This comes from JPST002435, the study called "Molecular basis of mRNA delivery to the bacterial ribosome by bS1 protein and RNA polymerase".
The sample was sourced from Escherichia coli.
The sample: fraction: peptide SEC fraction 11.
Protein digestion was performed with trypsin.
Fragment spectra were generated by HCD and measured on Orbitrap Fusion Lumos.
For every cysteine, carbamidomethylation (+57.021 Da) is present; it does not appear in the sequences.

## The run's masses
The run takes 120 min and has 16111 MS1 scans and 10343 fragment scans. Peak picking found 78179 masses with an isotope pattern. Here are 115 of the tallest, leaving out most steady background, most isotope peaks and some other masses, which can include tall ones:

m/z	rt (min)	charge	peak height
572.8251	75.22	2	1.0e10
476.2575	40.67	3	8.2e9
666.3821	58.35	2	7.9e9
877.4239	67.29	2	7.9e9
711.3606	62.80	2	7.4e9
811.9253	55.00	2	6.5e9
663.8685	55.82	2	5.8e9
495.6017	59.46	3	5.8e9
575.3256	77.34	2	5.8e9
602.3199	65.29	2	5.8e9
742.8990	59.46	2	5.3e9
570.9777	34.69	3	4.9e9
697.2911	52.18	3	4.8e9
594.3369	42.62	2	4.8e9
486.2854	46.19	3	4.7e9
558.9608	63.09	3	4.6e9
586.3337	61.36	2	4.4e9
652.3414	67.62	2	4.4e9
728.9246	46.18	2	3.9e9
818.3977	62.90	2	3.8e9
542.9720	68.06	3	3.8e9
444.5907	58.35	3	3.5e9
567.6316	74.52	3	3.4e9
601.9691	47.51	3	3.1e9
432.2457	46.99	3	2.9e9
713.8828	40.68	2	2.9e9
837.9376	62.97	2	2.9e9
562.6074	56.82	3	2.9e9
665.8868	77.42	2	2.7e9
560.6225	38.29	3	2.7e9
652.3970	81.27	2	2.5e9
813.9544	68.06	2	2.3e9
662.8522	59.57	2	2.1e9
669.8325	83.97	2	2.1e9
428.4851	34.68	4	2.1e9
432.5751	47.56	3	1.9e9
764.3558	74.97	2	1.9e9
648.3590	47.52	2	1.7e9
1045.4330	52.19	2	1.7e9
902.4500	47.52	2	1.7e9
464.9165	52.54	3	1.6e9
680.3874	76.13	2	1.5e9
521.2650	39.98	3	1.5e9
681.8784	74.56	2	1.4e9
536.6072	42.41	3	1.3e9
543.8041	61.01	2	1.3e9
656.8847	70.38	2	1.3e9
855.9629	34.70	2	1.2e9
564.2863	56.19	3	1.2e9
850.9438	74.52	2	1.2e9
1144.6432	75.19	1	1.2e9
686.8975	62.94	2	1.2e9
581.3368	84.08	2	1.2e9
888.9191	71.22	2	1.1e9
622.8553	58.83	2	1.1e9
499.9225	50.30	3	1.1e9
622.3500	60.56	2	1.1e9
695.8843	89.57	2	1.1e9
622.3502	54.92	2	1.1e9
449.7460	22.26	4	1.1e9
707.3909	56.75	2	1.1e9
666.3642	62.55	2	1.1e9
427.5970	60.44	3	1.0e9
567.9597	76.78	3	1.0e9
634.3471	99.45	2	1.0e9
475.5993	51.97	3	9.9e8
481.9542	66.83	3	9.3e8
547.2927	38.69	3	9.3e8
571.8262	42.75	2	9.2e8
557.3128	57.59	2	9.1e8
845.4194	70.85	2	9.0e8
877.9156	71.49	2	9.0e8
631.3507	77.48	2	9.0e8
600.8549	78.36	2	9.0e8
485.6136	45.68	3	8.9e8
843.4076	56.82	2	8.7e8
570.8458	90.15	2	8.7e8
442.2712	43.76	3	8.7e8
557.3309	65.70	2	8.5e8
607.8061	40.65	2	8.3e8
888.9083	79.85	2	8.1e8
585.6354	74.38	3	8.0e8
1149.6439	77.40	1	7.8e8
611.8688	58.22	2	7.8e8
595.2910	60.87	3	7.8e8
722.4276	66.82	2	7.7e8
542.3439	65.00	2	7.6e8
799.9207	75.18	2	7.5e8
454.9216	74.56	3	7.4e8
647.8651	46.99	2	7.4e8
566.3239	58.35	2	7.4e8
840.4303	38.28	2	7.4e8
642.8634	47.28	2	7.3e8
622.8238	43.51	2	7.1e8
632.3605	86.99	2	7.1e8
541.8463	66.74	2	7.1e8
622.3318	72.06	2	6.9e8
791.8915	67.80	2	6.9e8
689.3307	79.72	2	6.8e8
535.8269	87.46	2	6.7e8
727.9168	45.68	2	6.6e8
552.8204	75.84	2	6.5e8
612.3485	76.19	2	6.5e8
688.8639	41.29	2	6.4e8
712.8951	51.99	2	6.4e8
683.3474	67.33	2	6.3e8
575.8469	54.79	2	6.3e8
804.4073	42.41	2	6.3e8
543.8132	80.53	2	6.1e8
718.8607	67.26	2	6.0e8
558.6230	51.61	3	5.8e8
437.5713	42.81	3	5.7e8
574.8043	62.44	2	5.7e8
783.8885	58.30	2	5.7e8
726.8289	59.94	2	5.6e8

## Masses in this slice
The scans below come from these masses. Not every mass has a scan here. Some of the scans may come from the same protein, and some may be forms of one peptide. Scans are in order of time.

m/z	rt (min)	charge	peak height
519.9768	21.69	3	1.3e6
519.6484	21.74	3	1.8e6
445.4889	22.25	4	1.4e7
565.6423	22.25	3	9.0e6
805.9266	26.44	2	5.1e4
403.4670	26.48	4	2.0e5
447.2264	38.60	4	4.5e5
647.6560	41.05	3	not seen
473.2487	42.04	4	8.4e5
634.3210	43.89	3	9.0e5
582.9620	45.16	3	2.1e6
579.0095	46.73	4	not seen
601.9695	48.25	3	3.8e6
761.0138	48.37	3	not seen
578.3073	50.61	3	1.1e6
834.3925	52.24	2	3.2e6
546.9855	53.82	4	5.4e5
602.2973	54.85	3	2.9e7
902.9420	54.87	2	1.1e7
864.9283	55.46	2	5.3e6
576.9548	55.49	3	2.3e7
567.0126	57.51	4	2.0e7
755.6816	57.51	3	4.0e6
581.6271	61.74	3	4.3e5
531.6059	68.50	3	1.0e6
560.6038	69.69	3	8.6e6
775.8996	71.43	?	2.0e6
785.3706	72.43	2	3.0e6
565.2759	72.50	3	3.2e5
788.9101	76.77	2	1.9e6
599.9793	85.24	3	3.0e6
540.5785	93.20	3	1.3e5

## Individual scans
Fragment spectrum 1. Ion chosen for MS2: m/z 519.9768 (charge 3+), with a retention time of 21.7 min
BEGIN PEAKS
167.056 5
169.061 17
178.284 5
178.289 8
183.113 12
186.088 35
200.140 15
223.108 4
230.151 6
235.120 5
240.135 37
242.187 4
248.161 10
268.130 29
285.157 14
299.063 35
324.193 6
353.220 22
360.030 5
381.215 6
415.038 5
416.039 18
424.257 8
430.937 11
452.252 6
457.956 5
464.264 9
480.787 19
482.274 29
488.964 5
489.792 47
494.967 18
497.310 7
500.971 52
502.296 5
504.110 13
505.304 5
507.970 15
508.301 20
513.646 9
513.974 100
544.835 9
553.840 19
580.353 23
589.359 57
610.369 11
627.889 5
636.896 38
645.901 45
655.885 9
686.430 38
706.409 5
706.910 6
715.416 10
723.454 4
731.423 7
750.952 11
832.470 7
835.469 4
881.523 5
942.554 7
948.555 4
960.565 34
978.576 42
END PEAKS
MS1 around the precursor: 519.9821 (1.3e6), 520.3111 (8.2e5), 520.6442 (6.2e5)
Explained peaks: 248.161 y2, 482.274 y4, 610.369 y5, 723.454 y6, 881.523 y8, 978.576 y9, 489.792 y9(2+), 553.840 y10(2+), 589.359 y11(2+), 645.901 y12(2+), 430.937 y12(3+), 750.952 y14(2+), 500.971 y14(3+), 169.061 b2, 268.130 b3, 381.215 b4, 452.252 b5, 580.353 b6, 835.469 b9, 948.555 b10, 655.885 b13(2+), 706.409 b14(2+), 230.151 y2-18, 464.264 y4-18, 960.565 y9-18, 480.787 y9-18(2+), 544.835 y10-18(2+), 636.896 y12-18(2+), 686.430 y13-18(2+), 240.135 a3, 353.220 a4, 424.257 a5, 513.974 precursor-18(3+), 200.140 internal AK, 235.120 internal PH, 242.187 internal IK, 324.193 internal Q(-17.03)VL, 497.310 internal PGTIK, 706.910 b14(2+) iso1
Assignment: GQ(-17.03)VLAKPGTIKPHTK
How sure: low, 60%
Next best: anything else (low, 40%)
Source protein: Elongation factor Tu (tufA, P0A6N3), if the peptide is right

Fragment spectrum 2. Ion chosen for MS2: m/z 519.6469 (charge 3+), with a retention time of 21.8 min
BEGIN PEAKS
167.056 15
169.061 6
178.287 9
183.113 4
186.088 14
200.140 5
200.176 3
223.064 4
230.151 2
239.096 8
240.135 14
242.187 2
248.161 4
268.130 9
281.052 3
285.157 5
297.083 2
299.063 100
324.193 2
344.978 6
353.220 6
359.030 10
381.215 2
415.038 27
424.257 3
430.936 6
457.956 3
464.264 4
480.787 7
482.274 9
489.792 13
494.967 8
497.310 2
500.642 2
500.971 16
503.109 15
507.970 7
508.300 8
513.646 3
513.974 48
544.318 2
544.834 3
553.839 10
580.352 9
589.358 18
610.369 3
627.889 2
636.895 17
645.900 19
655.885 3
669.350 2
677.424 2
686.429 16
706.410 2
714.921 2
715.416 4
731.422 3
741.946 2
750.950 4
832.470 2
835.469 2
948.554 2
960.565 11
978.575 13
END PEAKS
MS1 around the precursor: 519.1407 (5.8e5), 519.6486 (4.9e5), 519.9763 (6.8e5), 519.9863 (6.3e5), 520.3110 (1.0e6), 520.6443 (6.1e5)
Explained peaks: none made
Assignment: unidentified

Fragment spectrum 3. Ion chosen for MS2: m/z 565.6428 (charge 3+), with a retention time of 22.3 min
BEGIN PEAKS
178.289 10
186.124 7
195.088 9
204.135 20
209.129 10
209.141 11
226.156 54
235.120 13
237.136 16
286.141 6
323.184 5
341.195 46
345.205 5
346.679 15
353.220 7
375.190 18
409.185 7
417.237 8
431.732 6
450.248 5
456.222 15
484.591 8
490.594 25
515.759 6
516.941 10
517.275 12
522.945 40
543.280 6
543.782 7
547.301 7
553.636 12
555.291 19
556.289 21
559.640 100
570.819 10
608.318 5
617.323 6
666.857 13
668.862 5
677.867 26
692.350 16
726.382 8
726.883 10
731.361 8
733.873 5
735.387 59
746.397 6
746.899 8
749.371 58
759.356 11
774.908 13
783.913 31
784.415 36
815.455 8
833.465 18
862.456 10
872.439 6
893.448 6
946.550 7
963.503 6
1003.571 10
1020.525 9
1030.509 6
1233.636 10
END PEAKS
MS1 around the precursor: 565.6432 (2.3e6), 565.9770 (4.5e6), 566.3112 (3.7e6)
Explained peaks: 204.135 y2, 341.195 y3, 456.222 y4, 555.291 y5, 692.350 y6, 346.679 y6(2+), 749.371 y7, 375.190 y7(2+), 862.456 y8, 431.732 y8(2+), 963.503 y9, 1020.525 y10, 1233.636 y12, 617.323 y12(2+), 666.857 y13(2+), 735.387 y14(2+), 490.594 y14(3+), 783.913 y15(2+), 522.945 y15(3+), 226.156 b2, 833.465 b8, 417.237 b8(2+), 946.550 b9, 1003.571 b10, 570.819 b11(2+), 677.867 b13(2+), 746.397 b14(2+), 774.908 b15(2+), 186.124 y2-18, 323.184 y3-18, 731.361 y7-18, 608.318 y12-18(2+), 726.382 y14-18(2+), 209.129 b2-17, 345.205 b3-18, 815.455 b8-18, 668.862 b13-18(2+), 559.640 precursor-18(3+), 195.088 internal GH, 209.141 internal HV-28, 235.120 internal PH, 237.136 internal HV, 409.185 internal GHVD, 450.248 internal HVNV, 547.301 internal PHVNV, 726.883 y14-18(2+) iso1, 746.899 b14(2+) iso1, 784.415 y15(2+) iso1
Assignment: KPHVNVGTIGHVDHGK
How sure: very high, 99%
Next best: -
Source protein: Elongation factor Tu (tufA, P0A6N3)

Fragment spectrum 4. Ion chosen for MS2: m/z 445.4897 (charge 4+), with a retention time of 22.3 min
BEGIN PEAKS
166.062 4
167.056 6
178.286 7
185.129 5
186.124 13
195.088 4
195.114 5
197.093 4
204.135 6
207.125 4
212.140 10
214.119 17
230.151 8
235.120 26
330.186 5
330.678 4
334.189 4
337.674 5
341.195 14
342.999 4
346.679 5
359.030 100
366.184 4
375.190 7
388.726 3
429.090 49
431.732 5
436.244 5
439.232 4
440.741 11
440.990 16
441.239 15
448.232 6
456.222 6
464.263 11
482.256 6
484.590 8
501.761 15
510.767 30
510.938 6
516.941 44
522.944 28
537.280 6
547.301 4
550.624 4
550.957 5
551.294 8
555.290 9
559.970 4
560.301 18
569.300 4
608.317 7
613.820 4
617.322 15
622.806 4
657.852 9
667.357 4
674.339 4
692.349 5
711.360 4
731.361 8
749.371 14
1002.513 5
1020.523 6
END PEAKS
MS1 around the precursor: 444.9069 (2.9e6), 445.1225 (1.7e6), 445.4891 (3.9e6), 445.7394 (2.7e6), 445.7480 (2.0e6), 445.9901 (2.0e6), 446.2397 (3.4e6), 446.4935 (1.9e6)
Compared with scan 3, this peptide measures about 84.02 Da heavier. The two peak together, so the shorter may have broken off the longer in the ion source. Recurring here: scan 3's y4, y5, y6, y6(2+), y7, y7(2+), y8(2+) and y10.
Explained peaks: 204.135 y2, 341.195 y3, 456.222 y4, 555.290 y5, 692.349 y6, 346.679 y6(2+), 749.371 y7, 375.190 y7(2+), 431.732 y8(2+), 482.256 y9(2+), 1020.523 y10, 510.767 y10(2+), 560.301 y11(2+), 439.232 y13(3+), 559.970 y16(3+), 230.151 b2, 464.263 b4, 330.678 b6(2+), 186.124 y2-18, 537.280 y5-18, 674.339 y6-18, 337.674 y6-18(2+), 731.361 y7-18, 366.184 y7-18(2+), 1002.513 y10-18, 501.761 y10-18(2+), 551.294 y11-18(2+), 212.140 b2-18, 711.360 b14-17(2+), 440.990 precursor-18(4+), 334.189 internal PHV, 441.239 precursor-18(4+) iso1
Assignment: TKPHVN(-17.03)VGTIGHVDHGK
How sure: low, 55%
Next best: anything else (low, 45%)
Source protein: Elongation factor Tu (tufA, P0A6N3), if the peptide is right

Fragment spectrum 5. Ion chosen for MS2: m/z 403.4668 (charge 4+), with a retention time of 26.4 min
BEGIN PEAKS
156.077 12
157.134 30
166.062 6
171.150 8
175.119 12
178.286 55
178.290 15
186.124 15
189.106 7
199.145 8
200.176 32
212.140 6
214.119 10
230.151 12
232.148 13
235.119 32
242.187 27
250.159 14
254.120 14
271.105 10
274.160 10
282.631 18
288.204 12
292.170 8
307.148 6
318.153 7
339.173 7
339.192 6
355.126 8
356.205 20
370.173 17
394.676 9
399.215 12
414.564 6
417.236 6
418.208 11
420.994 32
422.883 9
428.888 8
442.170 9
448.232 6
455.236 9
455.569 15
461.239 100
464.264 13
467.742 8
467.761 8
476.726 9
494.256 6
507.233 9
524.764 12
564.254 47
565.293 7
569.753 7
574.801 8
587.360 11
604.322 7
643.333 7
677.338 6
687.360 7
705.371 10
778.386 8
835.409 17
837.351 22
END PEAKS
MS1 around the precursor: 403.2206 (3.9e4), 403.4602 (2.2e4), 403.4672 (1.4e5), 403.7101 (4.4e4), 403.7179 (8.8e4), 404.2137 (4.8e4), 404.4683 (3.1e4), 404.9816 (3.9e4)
Explained peaks: 156.077 y1, 271.105 y2, 370.173 y3, 507.233 y4, 254.120 y4(2+), 564.254 y5, 282.631 y5(2+), 677.338 y6, 339.173 y6(2+), 778.386 y7, 835.409 y8, 418.208 y8(2+), 467.742 y9(2+), 524.764 y10(2+), 428.888 y12(3+), 461.239 y13(3+), 230.151 b2, 464.264 b4, 339.192 b6(2+), 417.236 b8(2+), 467.761 b9(2+), 414.564 b12(3+), 565.293 y11-18(2+), 212.140 b2-18, 399.215 precursor-17(4+), 186.124 internal VN-28, 214.119 internal VN, 235.119 internal PH, 448.232 internal PHVN, 604.322 internal PHVNVG
Assignment: TKPHVNVGTIGHVDH
How sure: very high, 99%
Next best: -
Source protein: Elongation factor Tu (tufA, P0A6N3)

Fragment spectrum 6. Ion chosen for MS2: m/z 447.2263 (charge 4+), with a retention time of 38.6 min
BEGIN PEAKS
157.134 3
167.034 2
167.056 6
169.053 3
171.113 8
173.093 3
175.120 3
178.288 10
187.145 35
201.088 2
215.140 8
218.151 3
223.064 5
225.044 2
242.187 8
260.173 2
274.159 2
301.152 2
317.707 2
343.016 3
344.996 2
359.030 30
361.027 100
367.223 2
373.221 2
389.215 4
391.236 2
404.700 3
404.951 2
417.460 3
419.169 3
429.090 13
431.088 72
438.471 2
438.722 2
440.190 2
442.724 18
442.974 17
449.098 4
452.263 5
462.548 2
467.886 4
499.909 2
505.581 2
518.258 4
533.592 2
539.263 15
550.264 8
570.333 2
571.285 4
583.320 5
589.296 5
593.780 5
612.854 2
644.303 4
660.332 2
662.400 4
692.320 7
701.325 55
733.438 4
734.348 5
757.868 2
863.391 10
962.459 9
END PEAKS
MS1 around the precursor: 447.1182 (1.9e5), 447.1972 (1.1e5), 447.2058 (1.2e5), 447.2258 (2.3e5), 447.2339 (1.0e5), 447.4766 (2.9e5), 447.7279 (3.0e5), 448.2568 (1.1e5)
Explained peaks: 175.120 y1, 373.221 y3, 571.285 y5, 734.348 y6, 863.391 y7, 962.459 y8, 550.264 y9(2+), 593.780 y10(2+), 644.303 y11(2+), 701.325 y12(2+), 467.886 y12(3+), 757.868 y13(2+), 505.581 y13(3+), 539.263 y14(3+), 404.700 y14(4+), 171.113 b2, 692.320 y12-18(2+), 518.258 b10-17(2+), 442.724 precursor-18(4+), 442.974 precursor-17(4+), 440.190 internal NTSH, 404.951 y14(4+) iso1
Assignment: GITINTSHVEYDT(-18.01)PTR
How sure: very low, 35%
Next best: GITINTSHVE(-18.01)YDTPTR (very low, 20%); GITINTSHVEYD(-18.01)TPTR (very low, 20%); anything else (very low, 25%)
Source protein: Elongation factor Tu (tufA, P0A6N3), if the peptide is right

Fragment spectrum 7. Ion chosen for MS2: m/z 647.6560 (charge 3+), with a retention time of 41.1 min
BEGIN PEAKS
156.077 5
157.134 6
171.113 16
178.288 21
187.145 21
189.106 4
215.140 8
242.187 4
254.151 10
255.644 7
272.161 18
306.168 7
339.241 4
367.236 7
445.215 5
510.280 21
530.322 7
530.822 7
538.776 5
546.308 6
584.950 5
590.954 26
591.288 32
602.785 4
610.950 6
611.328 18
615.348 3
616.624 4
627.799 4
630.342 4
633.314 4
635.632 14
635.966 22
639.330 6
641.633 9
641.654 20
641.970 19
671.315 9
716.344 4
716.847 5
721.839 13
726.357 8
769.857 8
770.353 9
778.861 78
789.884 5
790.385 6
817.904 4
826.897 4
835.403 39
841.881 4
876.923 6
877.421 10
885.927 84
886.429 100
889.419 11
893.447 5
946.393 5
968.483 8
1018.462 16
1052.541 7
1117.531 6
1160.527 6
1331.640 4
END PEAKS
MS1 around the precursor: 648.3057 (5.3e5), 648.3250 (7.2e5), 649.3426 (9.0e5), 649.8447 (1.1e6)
Explained peaks: 156.077 y1, 510.280 y4, 255.644 y4(2+), 611.328 y5, 306.168 y5(2+), 726.357 y6, 889.419 y7, 445.215 y7(2+), 1018.462 y8, 1117.531 y9, 627.799 y10(2+), 671.315 y11(2+), 721.839 y12(2+), 778.861 y13(2+), 835.403 y14(2+), 885.927 y15(2+), 590.954 y15(3+), 171.113 b2, 272.161 b3, 1052.541 b10, 716.344 b13(2+), 893.447 b16(2+), 769.857 y13-18(2+), 770.353 y13-17(2+), 826.897 y14-17(2+), 876.923 y15-18(2+), 877.421 y15-17(2+), 254.151 b3-18, 367.236 b4-18, 641.654 precursor-18(3+), 187.145 internal IT-28, 215.140 internal IT, 591.288 y15(3+) iso1, 716.847 b13(2+) iso1, 886.429 y15(2+) iso1
Assignment: GITINTSHVEYDTPTRH
How sure: very high, 99%
Next best: -
Source protein: Elongation factor Tu (tufA, P0A6N3)

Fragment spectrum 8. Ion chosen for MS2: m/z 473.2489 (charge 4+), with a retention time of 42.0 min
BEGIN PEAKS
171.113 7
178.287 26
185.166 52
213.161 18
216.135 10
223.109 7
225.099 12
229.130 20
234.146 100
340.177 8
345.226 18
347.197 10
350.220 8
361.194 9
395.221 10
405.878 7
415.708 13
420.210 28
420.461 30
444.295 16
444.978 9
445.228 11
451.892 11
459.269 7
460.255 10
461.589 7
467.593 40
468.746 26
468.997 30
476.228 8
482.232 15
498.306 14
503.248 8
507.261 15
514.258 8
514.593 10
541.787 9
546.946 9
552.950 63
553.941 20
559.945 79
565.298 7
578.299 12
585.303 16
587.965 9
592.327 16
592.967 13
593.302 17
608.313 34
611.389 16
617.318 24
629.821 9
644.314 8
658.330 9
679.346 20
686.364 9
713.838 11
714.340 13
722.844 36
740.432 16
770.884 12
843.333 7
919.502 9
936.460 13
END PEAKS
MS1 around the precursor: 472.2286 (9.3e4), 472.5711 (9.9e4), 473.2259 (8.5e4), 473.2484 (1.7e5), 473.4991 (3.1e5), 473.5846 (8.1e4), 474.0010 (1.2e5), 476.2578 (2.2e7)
Explained peaks: 234.146 y2, 503.248 y5, 919.502 y8, 460.255 y8(2+), 541.787 y9(2+), 585.303 y10(2+), 770.884 y13(2+), 514.258 y13(3+), 559.945 y14(3+), 420.210 y14(4+), 592.967 y15(3+), 444.978 y15(4+), 213.161 b2, 350.220 b3, 361.194 b6(2+), 552.950 b14(3+), 216.135 y2-18, 185.166 a2, 468.746 precursor-18(4+), 468.997 precursor-17(4+), 225.099 internal HS, 420.461 y14(4+) iso1, 445.228 y15(4+) iso1, 514.593 y13(3+) iso1, 593.302 y15(3+) iso1
Assignment: LVHSFHSYFLRPGDSK
How sure: very high, 99%
Next best: -
Source protein: Acyl-CoA thioesterase 2 (tesB, P0AGG3)

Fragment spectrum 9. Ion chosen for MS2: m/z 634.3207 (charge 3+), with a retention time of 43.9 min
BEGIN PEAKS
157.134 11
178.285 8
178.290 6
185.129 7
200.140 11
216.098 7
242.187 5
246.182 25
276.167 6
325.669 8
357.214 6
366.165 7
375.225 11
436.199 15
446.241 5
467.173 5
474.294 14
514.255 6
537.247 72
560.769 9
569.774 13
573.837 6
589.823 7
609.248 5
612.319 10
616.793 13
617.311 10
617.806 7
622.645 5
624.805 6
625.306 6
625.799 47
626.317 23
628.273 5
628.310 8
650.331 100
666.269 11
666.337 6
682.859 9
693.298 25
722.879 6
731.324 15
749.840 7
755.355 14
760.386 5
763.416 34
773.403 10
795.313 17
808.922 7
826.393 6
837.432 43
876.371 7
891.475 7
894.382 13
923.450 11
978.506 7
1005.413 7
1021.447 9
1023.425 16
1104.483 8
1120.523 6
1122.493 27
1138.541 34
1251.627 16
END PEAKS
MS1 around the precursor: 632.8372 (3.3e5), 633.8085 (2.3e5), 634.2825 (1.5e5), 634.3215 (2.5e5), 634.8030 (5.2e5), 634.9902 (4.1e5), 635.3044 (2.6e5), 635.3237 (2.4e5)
Explained peaks: 436.199 y3, 537.247 y4, 650.331 y5, 325.669 y5(2+), 763.416 y6, 891.475 y7, 446.241 y7(2+), 978.506 y8, 242.187 b2, 760.386 b7, 923.450 b8, 1138.541 b10, 569.774 b10(2+), 1251.627 b11, 626.317 b11(2+), 682.859 b12(2+), 1120.523 b10-18, 560.769 b10-18(2+), 617.311 b11-18(2+), 617.806 b11-17(2+), 216.098 internal NT
Assignment: LKSENTSYSQIITTCR
How sure: very high, 99%
Next best: -
Source protein: HTH-type transcriptional regulator AdiY (adiY, P33234)

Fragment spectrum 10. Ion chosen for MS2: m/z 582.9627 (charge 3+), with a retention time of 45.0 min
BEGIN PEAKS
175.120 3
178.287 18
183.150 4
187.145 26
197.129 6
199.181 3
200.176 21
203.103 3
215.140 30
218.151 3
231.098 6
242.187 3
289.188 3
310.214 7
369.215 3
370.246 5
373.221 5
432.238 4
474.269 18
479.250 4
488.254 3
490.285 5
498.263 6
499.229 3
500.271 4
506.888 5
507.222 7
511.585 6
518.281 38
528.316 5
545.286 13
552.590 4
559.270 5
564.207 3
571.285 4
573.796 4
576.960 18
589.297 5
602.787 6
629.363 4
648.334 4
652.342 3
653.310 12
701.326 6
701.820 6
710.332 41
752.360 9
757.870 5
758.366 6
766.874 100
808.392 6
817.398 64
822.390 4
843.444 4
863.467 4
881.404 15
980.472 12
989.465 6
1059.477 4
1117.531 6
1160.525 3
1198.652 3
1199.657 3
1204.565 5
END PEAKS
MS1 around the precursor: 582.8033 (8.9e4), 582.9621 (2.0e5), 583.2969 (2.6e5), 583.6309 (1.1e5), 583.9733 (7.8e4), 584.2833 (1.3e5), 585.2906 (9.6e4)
Explained peaks: 175.120 y1, 373.221 y3, 474.269 y4, 589.297 y5, 752.360 y6, 881.404 y7, 980.472 y8, 1117.531 y9, 559.270 y9(2+), 1204.565 y10, 602.787 y10(2+), 653.310 y11(2+), 710.332 y12(2+), 766.874 y13(2+), 511.585 y13(3+), 817.398 y14(2+), 215.140 b2, 498.263 b9(2+), 571.285 y5-18, 701.326 y12-18(2+), 701.820 y12-17(2+), 757.870 y13-18(2+), 758.366 y13-17(2+), 808.392 y14-18(2+), 197.129 b2-18, 310.214 b3-18, 187.145 a2, 576.960 precursor-18(3+)
Assignment: ITINTSHVEYDTPTR
How sure: very high, 99%
Next best: -
Source protein: Elongation factor Tu (tufA, P0A6N3)

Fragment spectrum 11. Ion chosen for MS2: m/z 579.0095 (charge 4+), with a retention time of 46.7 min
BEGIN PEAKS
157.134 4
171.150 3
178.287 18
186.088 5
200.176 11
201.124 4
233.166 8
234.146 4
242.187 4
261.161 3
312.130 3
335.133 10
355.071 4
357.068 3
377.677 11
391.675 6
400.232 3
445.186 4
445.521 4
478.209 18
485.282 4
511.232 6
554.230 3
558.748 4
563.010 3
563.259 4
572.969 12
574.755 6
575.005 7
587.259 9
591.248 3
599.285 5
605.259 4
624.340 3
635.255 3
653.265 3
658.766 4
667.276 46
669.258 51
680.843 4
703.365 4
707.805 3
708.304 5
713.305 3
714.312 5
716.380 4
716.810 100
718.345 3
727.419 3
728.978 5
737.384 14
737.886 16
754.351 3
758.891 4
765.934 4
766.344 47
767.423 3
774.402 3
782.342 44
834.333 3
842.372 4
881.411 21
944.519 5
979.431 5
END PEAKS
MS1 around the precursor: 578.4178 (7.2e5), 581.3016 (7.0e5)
Explained peaks: 234.146 y2, 599.285 y4, 714.312 y5, 842.372 y6, 979.431 y7, 558.748 y8(2+), 587.259 y9(2+), 667.276 y10(2+), 445.186 y10(3+), 716.810 y11(2+), 478.209 y11(3+), 766.344 y12(2+), 511.232 y12(3+), 728.978 y17(3+), 554.230 b4, 669.258 b5, 335.133 b5(2+), 782.342 b6, 391.675 b6(2+), 881.411 b7, 658.766 y10-17(2+), 707.805 y11-18(2+), 605.259 b5-64, 718.345 b6-64, 754.351 a6, 563.010 precursor-64(4+), 574.755 precursor-17(4+), 445.521 y10(3+) iso1, 563.259 precursor-64(4+) iso1, 575.005 precursor-17(4+) iso1, 708.304 y11-18(2+) iso1
Assignment: KYDM(+15.99)DLVVCGHHQDFW(+31.99)SK
How sure: high, 85%
Next best: anything else (very low, 15%)
Source protein: Universal stress protein A (uspA, P0AED2)

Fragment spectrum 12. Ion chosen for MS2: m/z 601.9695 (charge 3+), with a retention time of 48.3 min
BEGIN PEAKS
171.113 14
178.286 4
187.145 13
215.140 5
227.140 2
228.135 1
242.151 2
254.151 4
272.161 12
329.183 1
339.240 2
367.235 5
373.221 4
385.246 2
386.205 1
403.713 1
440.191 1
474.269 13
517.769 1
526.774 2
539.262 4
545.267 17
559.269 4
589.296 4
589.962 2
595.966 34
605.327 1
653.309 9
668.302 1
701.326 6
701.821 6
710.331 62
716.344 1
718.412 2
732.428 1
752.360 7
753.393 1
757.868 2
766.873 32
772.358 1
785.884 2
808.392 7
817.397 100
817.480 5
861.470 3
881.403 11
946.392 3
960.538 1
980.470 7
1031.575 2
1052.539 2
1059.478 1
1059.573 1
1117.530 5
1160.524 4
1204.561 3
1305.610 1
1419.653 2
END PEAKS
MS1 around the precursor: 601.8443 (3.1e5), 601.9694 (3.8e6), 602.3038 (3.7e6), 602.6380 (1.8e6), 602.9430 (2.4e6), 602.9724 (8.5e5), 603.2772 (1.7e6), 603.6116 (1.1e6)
Relative to scan 10, this peptide measures about 57.02 Da heavier. The peaks in common include scan 10's y8, y9, y9(2+), y10, y11(2+), y12(2+), y13(2+) and y14(2+). Moved by the same mass, divided by the ion's charge: scan 10's b2 to 272.161 (b3 here), b9(2+) to 526.774 (b10(2+) here).
Explained peaks: 373.221 y3, 474.269 y4, 589.296 y5, 752.360 y6, 881.403 y7, 980.470 y8, 1117.530 y9, 559.269 y9(2+), 1204.561 y10, 1305.610 y11, 653.309 y11(2+), 1419.653 y12, 710.331 y12(2+), 766.873 y13(2+), 817.397 y14(2+), 545.267 y14(3+), 171.113 b2, 272.161 b3, 385.246 b4, 1052.539 b10, 526.774 b10(2+), 716.344 b13(2+), 701.326 y12-18(2+), 701.821 y12-17(2+), 757.868 y13-18(2+), 808.392 y14-18(2+), 254.151 b3-18, 367.235 b4-18, 403.713 b8-18(2+), 517.769 b10-18(2+), 595.966 precursor-18(3+), 187.145 internal IT-28, 215.140 internal IT, 228.135 internal IN, 329.183 internal TIN, 440.191 internal NTSH
Assignment: GITINTSHVEYDTPTR
How sure: very high, 99%
Next best: -
Source protein: Elongation factor Tu (tufA, P0A6N3)

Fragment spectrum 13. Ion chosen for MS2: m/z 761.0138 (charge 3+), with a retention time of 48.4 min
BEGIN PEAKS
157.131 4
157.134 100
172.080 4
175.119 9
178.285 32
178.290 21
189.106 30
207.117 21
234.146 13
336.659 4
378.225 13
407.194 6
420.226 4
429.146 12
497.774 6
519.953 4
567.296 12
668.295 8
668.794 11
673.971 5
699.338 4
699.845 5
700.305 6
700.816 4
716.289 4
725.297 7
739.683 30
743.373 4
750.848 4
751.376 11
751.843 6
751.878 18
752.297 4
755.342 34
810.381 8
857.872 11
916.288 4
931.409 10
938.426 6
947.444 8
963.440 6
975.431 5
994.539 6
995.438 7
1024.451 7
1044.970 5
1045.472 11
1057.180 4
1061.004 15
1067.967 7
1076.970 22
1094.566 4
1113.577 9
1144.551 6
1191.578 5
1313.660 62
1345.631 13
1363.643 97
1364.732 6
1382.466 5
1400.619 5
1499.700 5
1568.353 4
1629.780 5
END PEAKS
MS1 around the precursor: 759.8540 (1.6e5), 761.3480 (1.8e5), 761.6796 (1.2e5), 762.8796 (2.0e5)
Against scan 11, the neutral mass is about 31.99 Da lighter. Recurring here: that scan's y2. Shifted by that mass, divided by the ion's charge: that scan's y4 to 567.296, y6 to 810.381, y7 to 947.444, y11(2+) to 700.816.
Explained peaks: 234.146 y2, 420.226 y3, 567.296 y4, 810.381 y6, 947.444 y7, 1400.619 y11, 700.816 y11(2+), 1499.700 y12, 995.438 y16(2+), 1076.970 y17(2+), 407.194 b3, 857.872 b14(2+), 931.409 b15(2+), 1024.451 b16(2+), 1067.967 b17(2+), 963.440 y16-64(2+), 1044.970 y17-64(2+), 739.683 precursor-64(3+), 755.342 precursor-17(3+), 1045.472 y17-64(2+) iso1
Assignment: KYDM(+15.99)DLVVCGHHQDFWSK
How sure: very high, 99%
Next best: -
Source protein: Universal stress protein A (uspA, P0AED2)

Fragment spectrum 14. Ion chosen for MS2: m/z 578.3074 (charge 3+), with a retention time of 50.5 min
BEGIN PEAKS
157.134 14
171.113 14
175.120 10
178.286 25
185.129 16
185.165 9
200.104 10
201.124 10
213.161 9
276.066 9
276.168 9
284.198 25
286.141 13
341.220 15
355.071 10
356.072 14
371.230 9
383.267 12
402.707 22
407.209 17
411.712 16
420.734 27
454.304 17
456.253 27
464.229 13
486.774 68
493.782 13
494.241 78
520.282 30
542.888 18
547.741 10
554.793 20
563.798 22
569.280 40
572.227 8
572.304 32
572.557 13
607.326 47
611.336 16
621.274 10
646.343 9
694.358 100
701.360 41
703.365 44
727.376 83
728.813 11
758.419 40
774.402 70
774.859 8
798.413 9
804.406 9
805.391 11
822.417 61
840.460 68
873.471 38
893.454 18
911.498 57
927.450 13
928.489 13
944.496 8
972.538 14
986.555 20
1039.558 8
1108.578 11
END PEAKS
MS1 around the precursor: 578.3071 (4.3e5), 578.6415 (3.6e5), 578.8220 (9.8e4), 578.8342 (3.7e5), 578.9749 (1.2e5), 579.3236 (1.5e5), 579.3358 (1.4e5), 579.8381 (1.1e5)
Explained peaks: 175.120 y1, 276.168 y2, 407.209 y3, 494.241 y4, 607.326 y5, 694.358 y6, 822.417 y7, 411.712 y7(2+), 893.454 y8, 727.376 b7, 840.460 b8, 420.734 b8(2+), 911.498 b9, 456.253 b9(2+), 1039.558 b10, 520.282 b10(2+), 563.798 b11(2+), 804.406 y7-18, 805.391 y7-17, 402.707 y7-18(2+), 1108.578 b11-18, 554.793 b11-18(2+), 611.336 b12-18(2+), 572.304 precursor-18(3+), 157.134 internal LA-28, 185.129 internal LA, 200.104 internal AQ, 201.124 internal SI
Assignment: VVRGDAELAQSISMTR
How sure: very high, 99%
Next best: -
Source protein: Biotin carboxylase (accC, Q8X9B6)

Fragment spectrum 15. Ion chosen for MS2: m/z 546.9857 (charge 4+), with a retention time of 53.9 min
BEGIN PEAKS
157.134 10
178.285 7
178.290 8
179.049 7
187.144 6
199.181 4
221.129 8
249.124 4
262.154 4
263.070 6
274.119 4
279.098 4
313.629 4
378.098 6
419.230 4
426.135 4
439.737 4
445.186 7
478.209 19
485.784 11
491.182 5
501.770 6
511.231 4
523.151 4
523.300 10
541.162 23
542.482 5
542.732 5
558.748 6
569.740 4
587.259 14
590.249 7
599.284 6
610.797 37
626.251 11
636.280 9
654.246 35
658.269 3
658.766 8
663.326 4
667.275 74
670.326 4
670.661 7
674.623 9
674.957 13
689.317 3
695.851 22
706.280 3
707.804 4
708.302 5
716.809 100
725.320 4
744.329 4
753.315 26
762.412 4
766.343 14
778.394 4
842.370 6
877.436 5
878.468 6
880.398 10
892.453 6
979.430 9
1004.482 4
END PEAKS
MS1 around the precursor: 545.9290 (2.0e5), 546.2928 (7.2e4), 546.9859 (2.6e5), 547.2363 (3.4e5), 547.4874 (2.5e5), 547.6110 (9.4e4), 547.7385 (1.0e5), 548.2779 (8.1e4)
Relative to scan 11, the neutral mass is about 128.10 Da lighter. Recurring here: scan 11's y8(2+), y9(2+), y10(2+), y10(3+), y11(2+), y11(3+), y12(2+) and y12(3+). Shifted by that mass: that scan's b4 to 426.135 (b3 here), b5 to 541.162 (b4 here), b6 to 654.246 (b5 here), b7 to 753.315 (b6 here).
Explained peaks: 599.284 y4, 842.370 y6, 979.430 y7, 558.748 y8(2+), 587.259 y9(2+), 667.275 y10(2+), 445.186 y10(3+), 716.809 y11(2+), 478.209 y11(3+), 766.343 y12(2+), 511.231 y12(3+), 880.398 y14(2+), 636.280 y15(3+), 674.623 y16(3+), 279.098 b2, 426.135 b3, 541.162 b4, 654.246 b5, 753.315 b6, 658.269 y10-18(2+), 658.766 y10-17(2+), 707.804 y11-18(2+), 708.302 y11-17(2+), 523.151 b4-18, 590.249 b5-64, 689.317 b6-64, 626.251 a5, 725.320 a6, 542.482 precursor-18(4+), 542.732 precursor-17(4+), 263.070 internal DM(+15.99), 378.098 internal DM(+15.99)D, 491.182 internal DM(+15.99)DL, 674.957 y16(3+) iso1
Assignment: YDM(+15.99)DLVVCGHHQDFW(+31.99)SK
How sure: high, 85%
Next best: anything else (very low, 15%)
Source protein: Universal stress protein A (uspA, P0AED2)

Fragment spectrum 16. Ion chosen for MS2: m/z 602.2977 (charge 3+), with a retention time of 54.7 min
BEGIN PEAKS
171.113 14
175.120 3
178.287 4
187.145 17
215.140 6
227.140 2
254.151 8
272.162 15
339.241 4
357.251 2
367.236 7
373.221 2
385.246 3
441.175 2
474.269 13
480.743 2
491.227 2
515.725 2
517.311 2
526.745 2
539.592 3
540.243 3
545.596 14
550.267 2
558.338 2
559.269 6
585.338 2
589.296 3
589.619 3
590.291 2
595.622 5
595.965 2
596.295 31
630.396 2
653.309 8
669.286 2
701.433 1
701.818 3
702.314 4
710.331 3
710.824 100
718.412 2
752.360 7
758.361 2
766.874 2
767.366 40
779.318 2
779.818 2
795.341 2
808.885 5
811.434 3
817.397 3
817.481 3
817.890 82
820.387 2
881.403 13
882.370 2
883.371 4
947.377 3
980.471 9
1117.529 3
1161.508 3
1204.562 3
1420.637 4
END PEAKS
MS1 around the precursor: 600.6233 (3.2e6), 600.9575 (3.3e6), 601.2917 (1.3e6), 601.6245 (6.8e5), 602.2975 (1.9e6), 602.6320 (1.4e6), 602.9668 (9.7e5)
Compared with scan 12, the neutral mass is about 0.98 Da heavier. Shared peaks include that scan's y5, y6, y7, y8, y9, y9(2+), y10 and y11(2+). Moved by the same mass, divided by the ion's charge: scan 12's y12 to 1420.637, y12(2+) to 710.824, y13(2+) to 767.366, y14(2+) to 817.890, y14(3+) to 545.596.
Explained peaks: 175.120 y1, 373.221 y3, 474.269 y4, 589.296 y5, 752.360 y6, 881.403 y7, 980.471 y8, 1117.529 y9, 559.269 y9(2+), 1204.562 y10, 653.309 y11(2+), 1420.637 y12, 710.824 y12(2+), 767.366 y13(2+), 817.890 y14(2+), 545.596 y14(3+), 171.113 b2, 272.162 b3, 385.246 b4, 550.267 y9-18(2+), 701.818 y12-18(2+), 702.314 y12-17(2+), 758.361 y13-18(2+), 808.885 y14-18(2+), 254.151 b3-18, 367.236 b4-18, 357.251 a4, 596.295 precursor-18(3+), 187.145 internal IT-28, 215.140 internal IT, 441.175 internal N(+0.98)TSH
Assignment: GITIN(+0.98)TSHVEYDTPTR
How sure: very high, 99%
Next best: -
Source protein: Elongation factor Tu (tufA, P0A6N3)

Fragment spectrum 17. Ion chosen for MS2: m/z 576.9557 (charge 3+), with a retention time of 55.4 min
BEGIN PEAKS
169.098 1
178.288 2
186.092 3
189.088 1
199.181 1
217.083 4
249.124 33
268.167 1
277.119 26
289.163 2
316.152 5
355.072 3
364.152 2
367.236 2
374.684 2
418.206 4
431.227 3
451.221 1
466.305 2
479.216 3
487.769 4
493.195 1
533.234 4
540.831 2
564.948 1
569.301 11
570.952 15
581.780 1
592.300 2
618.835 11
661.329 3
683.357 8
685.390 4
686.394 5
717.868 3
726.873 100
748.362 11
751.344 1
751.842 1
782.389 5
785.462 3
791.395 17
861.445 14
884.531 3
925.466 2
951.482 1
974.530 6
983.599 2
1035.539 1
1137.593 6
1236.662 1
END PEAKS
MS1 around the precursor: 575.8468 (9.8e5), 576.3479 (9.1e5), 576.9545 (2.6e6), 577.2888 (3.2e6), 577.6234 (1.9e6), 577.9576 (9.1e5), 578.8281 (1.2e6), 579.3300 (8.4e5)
Explained peaks: 289.163 y3, 418.206 y4, 533.234 y5, 661.329 y6, 748.362 y7, 374.684 y7(2+), 861.445 y8, 431.227 y8(2+), 974.530 y9, 487.769 y9(2+), 1137.593 y10, 569.301 y10(2+), 1236.662 y11, 618.835 y11(2+), 683.357 y12(2+), 726.873 y13(2+), 791.395 y14(2+), 277.119 b2, 364.152 b3, 493.195 b4, 717.868 y13-18(2+), 782.389 y14-18(2+), 249.124 a2, 570.952 precursor-18(3+), 189.088 internal ES-28, 217.083 internal ES, 316.152 internal SEV, 479.216 internal SEVY
Assignment: FESEVYILSKDEGGR
How sure: very high, 99%
Next best: -
Source protein: Elongation factor Tu (tufA, P0A6N3)

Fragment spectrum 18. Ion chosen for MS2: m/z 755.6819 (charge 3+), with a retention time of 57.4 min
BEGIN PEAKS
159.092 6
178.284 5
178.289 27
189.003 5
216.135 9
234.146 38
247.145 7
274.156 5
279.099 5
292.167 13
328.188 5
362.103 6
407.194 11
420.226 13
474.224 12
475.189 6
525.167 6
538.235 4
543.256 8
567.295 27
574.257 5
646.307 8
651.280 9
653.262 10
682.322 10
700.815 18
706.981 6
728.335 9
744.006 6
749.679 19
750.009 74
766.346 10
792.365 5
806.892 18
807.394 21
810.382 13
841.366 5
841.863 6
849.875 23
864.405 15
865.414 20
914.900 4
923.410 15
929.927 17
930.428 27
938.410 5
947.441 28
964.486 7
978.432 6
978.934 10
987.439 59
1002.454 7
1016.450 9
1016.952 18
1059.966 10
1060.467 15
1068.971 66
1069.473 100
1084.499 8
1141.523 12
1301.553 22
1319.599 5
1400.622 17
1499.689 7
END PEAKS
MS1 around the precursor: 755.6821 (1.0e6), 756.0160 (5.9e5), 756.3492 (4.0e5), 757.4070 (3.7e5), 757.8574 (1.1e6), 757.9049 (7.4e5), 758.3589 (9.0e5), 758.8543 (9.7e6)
Compared with scan 13, this peptide measures about 16.00 Da lighter. The peaks in common include that scan's y2, y3, y4, y6, y7, y11, y11(2+) and y12. Shifted by that mass, divided by the ion's charge: that scan's b14(2+) to 849.875, b15(2+) to 923.410, b16(2+) to 1016.450, b17(2+) to 1059.966, y16(2+) to 987.439.
Explained peaks: 234.146 y2, 420.226 y3, 567.295 y4, 682.322 y5, 810.382 y6, 947.441 y7, 474.224 y7(2+), 1084.499 y8, 1141.523 y9, 1301.553 y10, 651.280 y10(2+), 1400.622 y11, 700.815 y11(2+), 1499.689 y12, 806.892 y13(2+), 864.405 y14(2+), 929.927 y15(2+), 987.439 y16(2+), 1068.971 y17(2+), 292.167 b2, 407.194 b3, 538.235 b4, 653.262 b5, 766.346 b6, 865.414 b7, 964.486 b8, 728.335 b12(2+), 792.365 b13(2+), 849.875 b14(2+), 923.410 b15(2+), 1016.450 b16(2+), 1059.966 b17(2+), 216.135 y2-18, 978.432 y16-18(2+), 978.934 y16-17(2+), 1060.467 y17-17(2+), 274.156 b2-18, 841.366 b14-17(2+), 914.900 b15-17(2+), 749.679 precursor-18(3+), 750.009 precursor-17(3+), 279.099 internal YD, 328.188 internal DLV, 362.103 internal DMD, 475.189 internal DMDL, 525.167 internal YDMD, 159.092 Imm-W, 807.394 y13(2+) iso1, 841.863 b14-17(2+) iso1, 930.428 y15(2+) iso1, 1016.952 b16(2+) iso1, 1069.473 y17(2+) iso1
Assignment: KYDMDLVVCGHHQDFWSK
How sure: very high, 99%
Next best: -
Source protein: Universal stress protein A (uspA, P0AED2)

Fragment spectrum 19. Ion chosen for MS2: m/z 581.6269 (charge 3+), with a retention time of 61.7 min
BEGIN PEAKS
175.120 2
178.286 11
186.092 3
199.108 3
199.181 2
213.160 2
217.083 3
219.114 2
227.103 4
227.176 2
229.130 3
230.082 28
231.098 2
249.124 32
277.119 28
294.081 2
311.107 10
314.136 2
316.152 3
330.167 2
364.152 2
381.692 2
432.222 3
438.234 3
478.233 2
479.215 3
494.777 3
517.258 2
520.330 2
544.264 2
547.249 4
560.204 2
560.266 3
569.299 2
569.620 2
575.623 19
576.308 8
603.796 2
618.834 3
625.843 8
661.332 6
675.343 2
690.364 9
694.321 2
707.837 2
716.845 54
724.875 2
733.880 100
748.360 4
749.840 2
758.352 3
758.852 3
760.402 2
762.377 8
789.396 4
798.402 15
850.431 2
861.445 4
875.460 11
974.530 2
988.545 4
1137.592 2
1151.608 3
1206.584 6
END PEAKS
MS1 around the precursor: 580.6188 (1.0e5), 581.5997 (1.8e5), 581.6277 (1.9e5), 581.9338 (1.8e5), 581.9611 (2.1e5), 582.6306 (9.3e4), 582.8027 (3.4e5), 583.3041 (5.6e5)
Relative to scan 17, the neutral mass is about 14.01 Da heavier. Shared peaks include that scan's b2 and b3. Moved by the same mass, divided by the ion's charge: that scan's y4 to 432.222, y5 to 547.249, y6 to 675.343, y7 to 762.377, y7(2+) to 381.692.
Explained peaks: 175.120 y1, 432.222 y4, 547.249 y5, 675.343 y6, 762.377 y7, 381.692 y7(2+), 875.460 y8, 438.234 y8(2+), 988.545 y9, 494.777 y9(2+), 1151.608 y10, 576.308 y10(2+), 625.843 y11(2+), 690.364 y12(2+), 733.880 y13(2+), 798.402 y14(2+), 277.119 b2, 364.152 b3, 724.875 y13-18(2+), 789.396 y14-18(2+), 249.124 a2, 575.623 precursor-18(3+), 199.181 internal IL-28, 217.083 internal ES, 227.176 internal IL, 316.152 internal SEV, 479.215 internal SEVY
Assignment: FESEVYILSKDE(+14.02)GGR
How sure: moderate, 80%
Next best: anything else (very low, 20%)
Source protein: Elongation factor Tu (tufA, P0A6N3), if the peptide is right

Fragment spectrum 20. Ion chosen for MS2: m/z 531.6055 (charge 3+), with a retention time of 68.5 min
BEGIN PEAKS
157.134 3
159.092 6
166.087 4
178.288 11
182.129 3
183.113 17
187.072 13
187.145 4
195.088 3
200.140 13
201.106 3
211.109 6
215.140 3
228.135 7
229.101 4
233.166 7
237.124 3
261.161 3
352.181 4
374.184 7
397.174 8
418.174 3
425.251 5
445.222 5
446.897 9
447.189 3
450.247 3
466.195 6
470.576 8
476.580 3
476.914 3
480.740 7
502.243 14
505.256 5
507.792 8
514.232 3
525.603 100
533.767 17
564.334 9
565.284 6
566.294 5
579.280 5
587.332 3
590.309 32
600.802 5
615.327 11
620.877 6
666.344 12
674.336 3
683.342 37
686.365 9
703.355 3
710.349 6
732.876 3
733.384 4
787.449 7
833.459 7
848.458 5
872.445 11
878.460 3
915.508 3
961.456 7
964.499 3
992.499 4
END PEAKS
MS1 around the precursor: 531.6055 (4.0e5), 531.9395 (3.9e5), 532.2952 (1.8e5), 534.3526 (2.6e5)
Explained peaks: 166.087 y1, 237.124 y2, 374.184 y3, 445.222 y4, 502.243 y5, 615.327 y6, 686.365 y7, 872.445 y8, 505.256 y9(2+), 533.767 y10(2+), 590.309 y11(2+), 683.342 y13(2+), 732.876 y14(2+), 228.135 b2, 674.336 y13-18(2+), 211.109 b2-17, 397.174 b4-17, 566.294 b6-18, 703.355 b7-18, 352.181 b7-18(2+), 961.456 b9-17, 480.740 b9-18(2+), 200.140 a2, 525.603 precursor-18(3+), 187.072 internal GE, 195.088 internal GH, 159.092 Imm-W, 733.384 y14(2+) iso1
Assignment: QVGELGHWAIGAHAF
How sure: very high, 99%
Next best: -
Source protein: Transcriptional repressor IclR (iclR, P16528)

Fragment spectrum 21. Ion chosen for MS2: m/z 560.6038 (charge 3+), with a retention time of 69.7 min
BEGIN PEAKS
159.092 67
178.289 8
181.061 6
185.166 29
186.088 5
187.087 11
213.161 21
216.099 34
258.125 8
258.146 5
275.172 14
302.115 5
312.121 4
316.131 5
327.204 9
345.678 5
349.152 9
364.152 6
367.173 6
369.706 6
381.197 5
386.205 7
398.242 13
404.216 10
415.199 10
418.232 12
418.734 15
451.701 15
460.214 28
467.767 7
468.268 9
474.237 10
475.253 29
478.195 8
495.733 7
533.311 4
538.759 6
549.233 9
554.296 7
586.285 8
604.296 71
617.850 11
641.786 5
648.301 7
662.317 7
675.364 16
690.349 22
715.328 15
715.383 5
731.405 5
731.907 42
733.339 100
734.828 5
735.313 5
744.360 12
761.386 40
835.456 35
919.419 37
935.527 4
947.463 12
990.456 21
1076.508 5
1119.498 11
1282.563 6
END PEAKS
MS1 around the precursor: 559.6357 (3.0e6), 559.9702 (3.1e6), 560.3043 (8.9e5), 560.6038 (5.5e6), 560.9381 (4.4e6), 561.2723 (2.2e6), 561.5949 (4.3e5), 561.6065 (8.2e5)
Explained peaks: 275.172 y2, 404.216 y3, 475.253 y4, 604.296 y5, 733.339 y6, 367.173 y6(2+), 919.419 y7, 460.214 y7(2+), 990.456 y8, 495.733 y8(2+), 1119.498 y9, 1282.563 y10, 641.786 y10(2+), 213.161 b2, 327.204 b3, 398.242 b4, 690.349 b6, 761.386 b7, 947.463 b8, 1076.508 b9, 258.146 y2-17, 386.205 y3-18, 586.285 y5-18, 715.328 y6-18, 451.701 y7-17(2+), 744.360 b7-17, 185.166 a2, 186.088 internal NA, 258.125 internal AW, 316.131 internal WE, 349.152 internal NAY, 364.152 internal AYE, 478.195 internal NAYE, 159.092 Imm-W
Assignment: IVNAYEAWEEAEQK
How sure: very high, 99%
Next best: -
Source protein: PhoH-like protein (ybeZ, P0A9K5)

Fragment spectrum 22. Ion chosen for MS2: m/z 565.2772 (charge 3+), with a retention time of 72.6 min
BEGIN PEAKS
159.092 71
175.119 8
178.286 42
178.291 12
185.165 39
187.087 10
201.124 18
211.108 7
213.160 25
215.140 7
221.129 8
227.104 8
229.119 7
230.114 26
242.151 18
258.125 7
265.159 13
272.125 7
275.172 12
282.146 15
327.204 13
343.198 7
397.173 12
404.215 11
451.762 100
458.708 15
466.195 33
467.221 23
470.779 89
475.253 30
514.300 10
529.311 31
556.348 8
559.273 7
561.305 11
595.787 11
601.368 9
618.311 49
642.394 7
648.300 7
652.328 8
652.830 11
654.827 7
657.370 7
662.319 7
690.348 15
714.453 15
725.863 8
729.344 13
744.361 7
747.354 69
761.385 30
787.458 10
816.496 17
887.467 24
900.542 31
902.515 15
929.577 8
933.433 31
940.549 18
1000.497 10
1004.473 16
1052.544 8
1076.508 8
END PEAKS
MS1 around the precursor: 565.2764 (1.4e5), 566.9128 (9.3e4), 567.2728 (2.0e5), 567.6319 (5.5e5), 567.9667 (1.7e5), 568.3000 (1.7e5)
Compared with scan 21, the neutral mass is about 14.02 Da heavier. Shared peaks include that scan's b2, b3, b6, b7, b9, y2, y3 and y4. Shifted by that mass, divided by the ion's charge: that scan's y5 to 618.311, y6 to 747.354, y7 to 933.433, y7(2+) to 467.221, y8 to 1004.473.
Explained peaks: 275.172 y2, 404.215 y3, 475.253 y4, 618.311 y5, 747.354 y6, 933.433 y7, 467.221 y7(2+), 1004.473 y8, 213.160 b2, 327.204 b3, 561.305 b5, 690.348 b6, 761.385 b7, 1076.508 b9, 729.344 y6-18, 458.708 y7-17(2+), 744.361 b7-17, 185.165 a2, 559.273 precursor-18(3+), 258.125 internal AW, 159.092 Imm-W
Assignment: IVNAYEAWEE(+14.02)AEQK
How sure: high, 90%
Next best: -
Source protein: PhoH-like protein (ybeZ, P0A9K5)

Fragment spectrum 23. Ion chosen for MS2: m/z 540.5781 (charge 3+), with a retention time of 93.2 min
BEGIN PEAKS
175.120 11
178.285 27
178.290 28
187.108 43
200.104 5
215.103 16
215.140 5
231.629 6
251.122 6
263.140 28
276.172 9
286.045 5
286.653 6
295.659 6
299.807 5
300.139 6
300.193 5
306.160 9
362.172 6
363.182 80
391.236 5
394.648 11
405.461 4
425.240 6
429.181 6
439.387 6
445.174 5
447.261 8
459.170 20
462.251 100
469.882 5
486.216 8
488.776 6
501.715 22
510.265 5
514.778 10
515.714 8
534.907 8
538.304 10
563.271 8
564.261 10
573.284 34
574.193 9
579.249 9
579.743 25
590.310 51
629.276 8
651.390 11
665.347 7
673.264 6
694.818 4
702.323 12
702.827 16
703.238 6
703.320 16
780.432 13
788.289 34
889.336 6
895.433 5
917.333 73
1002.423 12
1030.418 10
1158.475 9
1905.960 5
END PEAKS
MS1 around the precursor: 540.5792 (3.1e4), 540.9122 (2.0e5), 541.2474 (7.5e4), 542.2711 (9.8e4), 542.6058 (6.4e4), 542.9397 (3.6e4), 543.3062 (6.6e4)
Explained peaks: 175.120 y1, 306.160 y2, 363.182 y3, 462.251 y4, 231.629 y4(2+), 590.310 y5, 295.659 y5(2+), 486.216 y8(2+), 564.261 y10(2+), 703.320 y12(2+), 215.103 b2, 362.172 b3, 788.289 b7, 917.333 b8, 1030.418 b9, 1158.475 b10, 573.284 y5-17, 187.108 a2, 889.336 a8, 1002.423 a9, 534.907 precursor-17(3+)
Assignment: DVFMGVDELQVGMR and an aluminium ion in place of three protons (+23.958 Da), position not fixed by the fragments
How sure: high, 90%
Next best: -
Source protein: FKBP-type peptidyl-prolyl cis-trans isomerase SlyD (slyD, P0A9L1)

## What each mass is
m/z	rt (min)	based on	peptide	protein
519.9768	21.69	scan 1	GQ(-17.03)VLAKPGTIKPHTK (uncertain)	tufA, if the peptide is right
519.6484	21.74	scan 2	no label	-
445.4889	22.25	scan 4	TKPHVN(-17.03)VGTIGHVDHGK (uncertain)	tufA, if the peptide is right
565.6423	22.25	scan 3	KPHVNVGTIGHVDHGK	tufA
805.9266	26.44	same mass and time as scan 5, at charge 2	TKPHVNVGTIGHVDH	tufA
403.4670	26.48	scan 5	TKPHVNVGTIGHVDH	tufA
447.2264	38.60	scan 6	GITINTSHVEYDT(-18.01)PTR (only a guess)	tufA, if the peptide is right
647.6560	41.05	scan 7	GITINTSHVEYDTPTRH	tufA
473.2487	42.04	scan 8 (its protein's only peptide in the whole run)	LVHSFHSYFLRPGDSK	tesB (rests on one peptide)
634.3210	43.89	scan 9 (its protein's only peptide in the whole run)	LKSENTSYSQIITTCR	adiY (rests on one peptide)
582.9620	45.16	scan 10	ITINTSHVEYDTPTR	tufA
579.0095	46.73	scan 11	KYDM(+15.99)DLVVCGHHQDFW(+31.99)SK	uspA
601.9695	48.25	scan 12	GITINTSHVEYDTPTR	tufA
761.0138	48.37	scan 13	KYDM(+15.99)DLVVCGHHQDFWSK	uspA
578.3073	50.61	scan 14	VVRGDAELAQSISMTR	accC
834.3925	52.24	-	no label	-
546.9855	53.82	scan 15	YDM(+15.99)DLVVCGHHQDFW(+31.99)SK	uspA
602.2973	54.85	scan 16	GITIN(+0.98)TSHVEYDTPTR	tufA
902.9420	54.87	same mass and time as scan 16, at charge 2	GITIN(+0.98)TSHVEYDTPTR	tufA
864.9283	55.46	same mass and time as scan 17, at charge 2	FESEVYILSKDEGGR	tufA
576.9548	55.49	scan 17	FESEVYILSKDEGGR	tufA
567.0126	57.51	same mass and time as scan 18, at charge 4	KYDMDLVVCGHHQDFWSK	uspA
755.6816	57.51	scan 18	KYDMDLVVCGHHQDFWSK	uspA
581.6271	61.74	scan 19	FESEVYILSKDE(+14.02)GGR (uncertain)	tufA, if the peptide is right
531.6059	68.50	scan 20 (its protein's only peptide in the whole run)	QVGELGHWAIGAHAF	iclR (rests on one peptide)
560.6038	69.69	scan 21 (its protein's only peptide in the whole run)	IVNAYEAWEEAEQK	ybeZ (rests on one peptide)
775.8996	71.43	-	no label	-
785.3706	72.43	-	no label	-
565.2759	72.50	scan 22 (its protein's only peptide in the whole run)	IVNAYEAWEE(+14.02)AEQK	ybeZ (rests on one peptide)
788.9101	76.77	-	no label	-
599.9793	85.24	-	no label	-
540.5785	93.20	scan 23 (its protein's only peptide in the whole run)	DVFMGVDELQVGMR with an aluminium ion in place of three protons (+23.958 Da) (unlocalised)	slyD (rests on one peptide)

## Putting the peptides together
- Scans 3, 5, 7, 10, 12, 16 and 17: 6 peptides of Elongation factor Tu (tufA, P0A6N3). These scans cover residues 9-25, 60-76 and 305-319 of its 394 residues. Scans 1, 4, 6 and 19 may belong here too.
- Scans 11, 13, 15 and 18: 2 peptides of Universal stress protein A (uspA, P0AED2). These scans cover residues 101-118 of its 144 residues.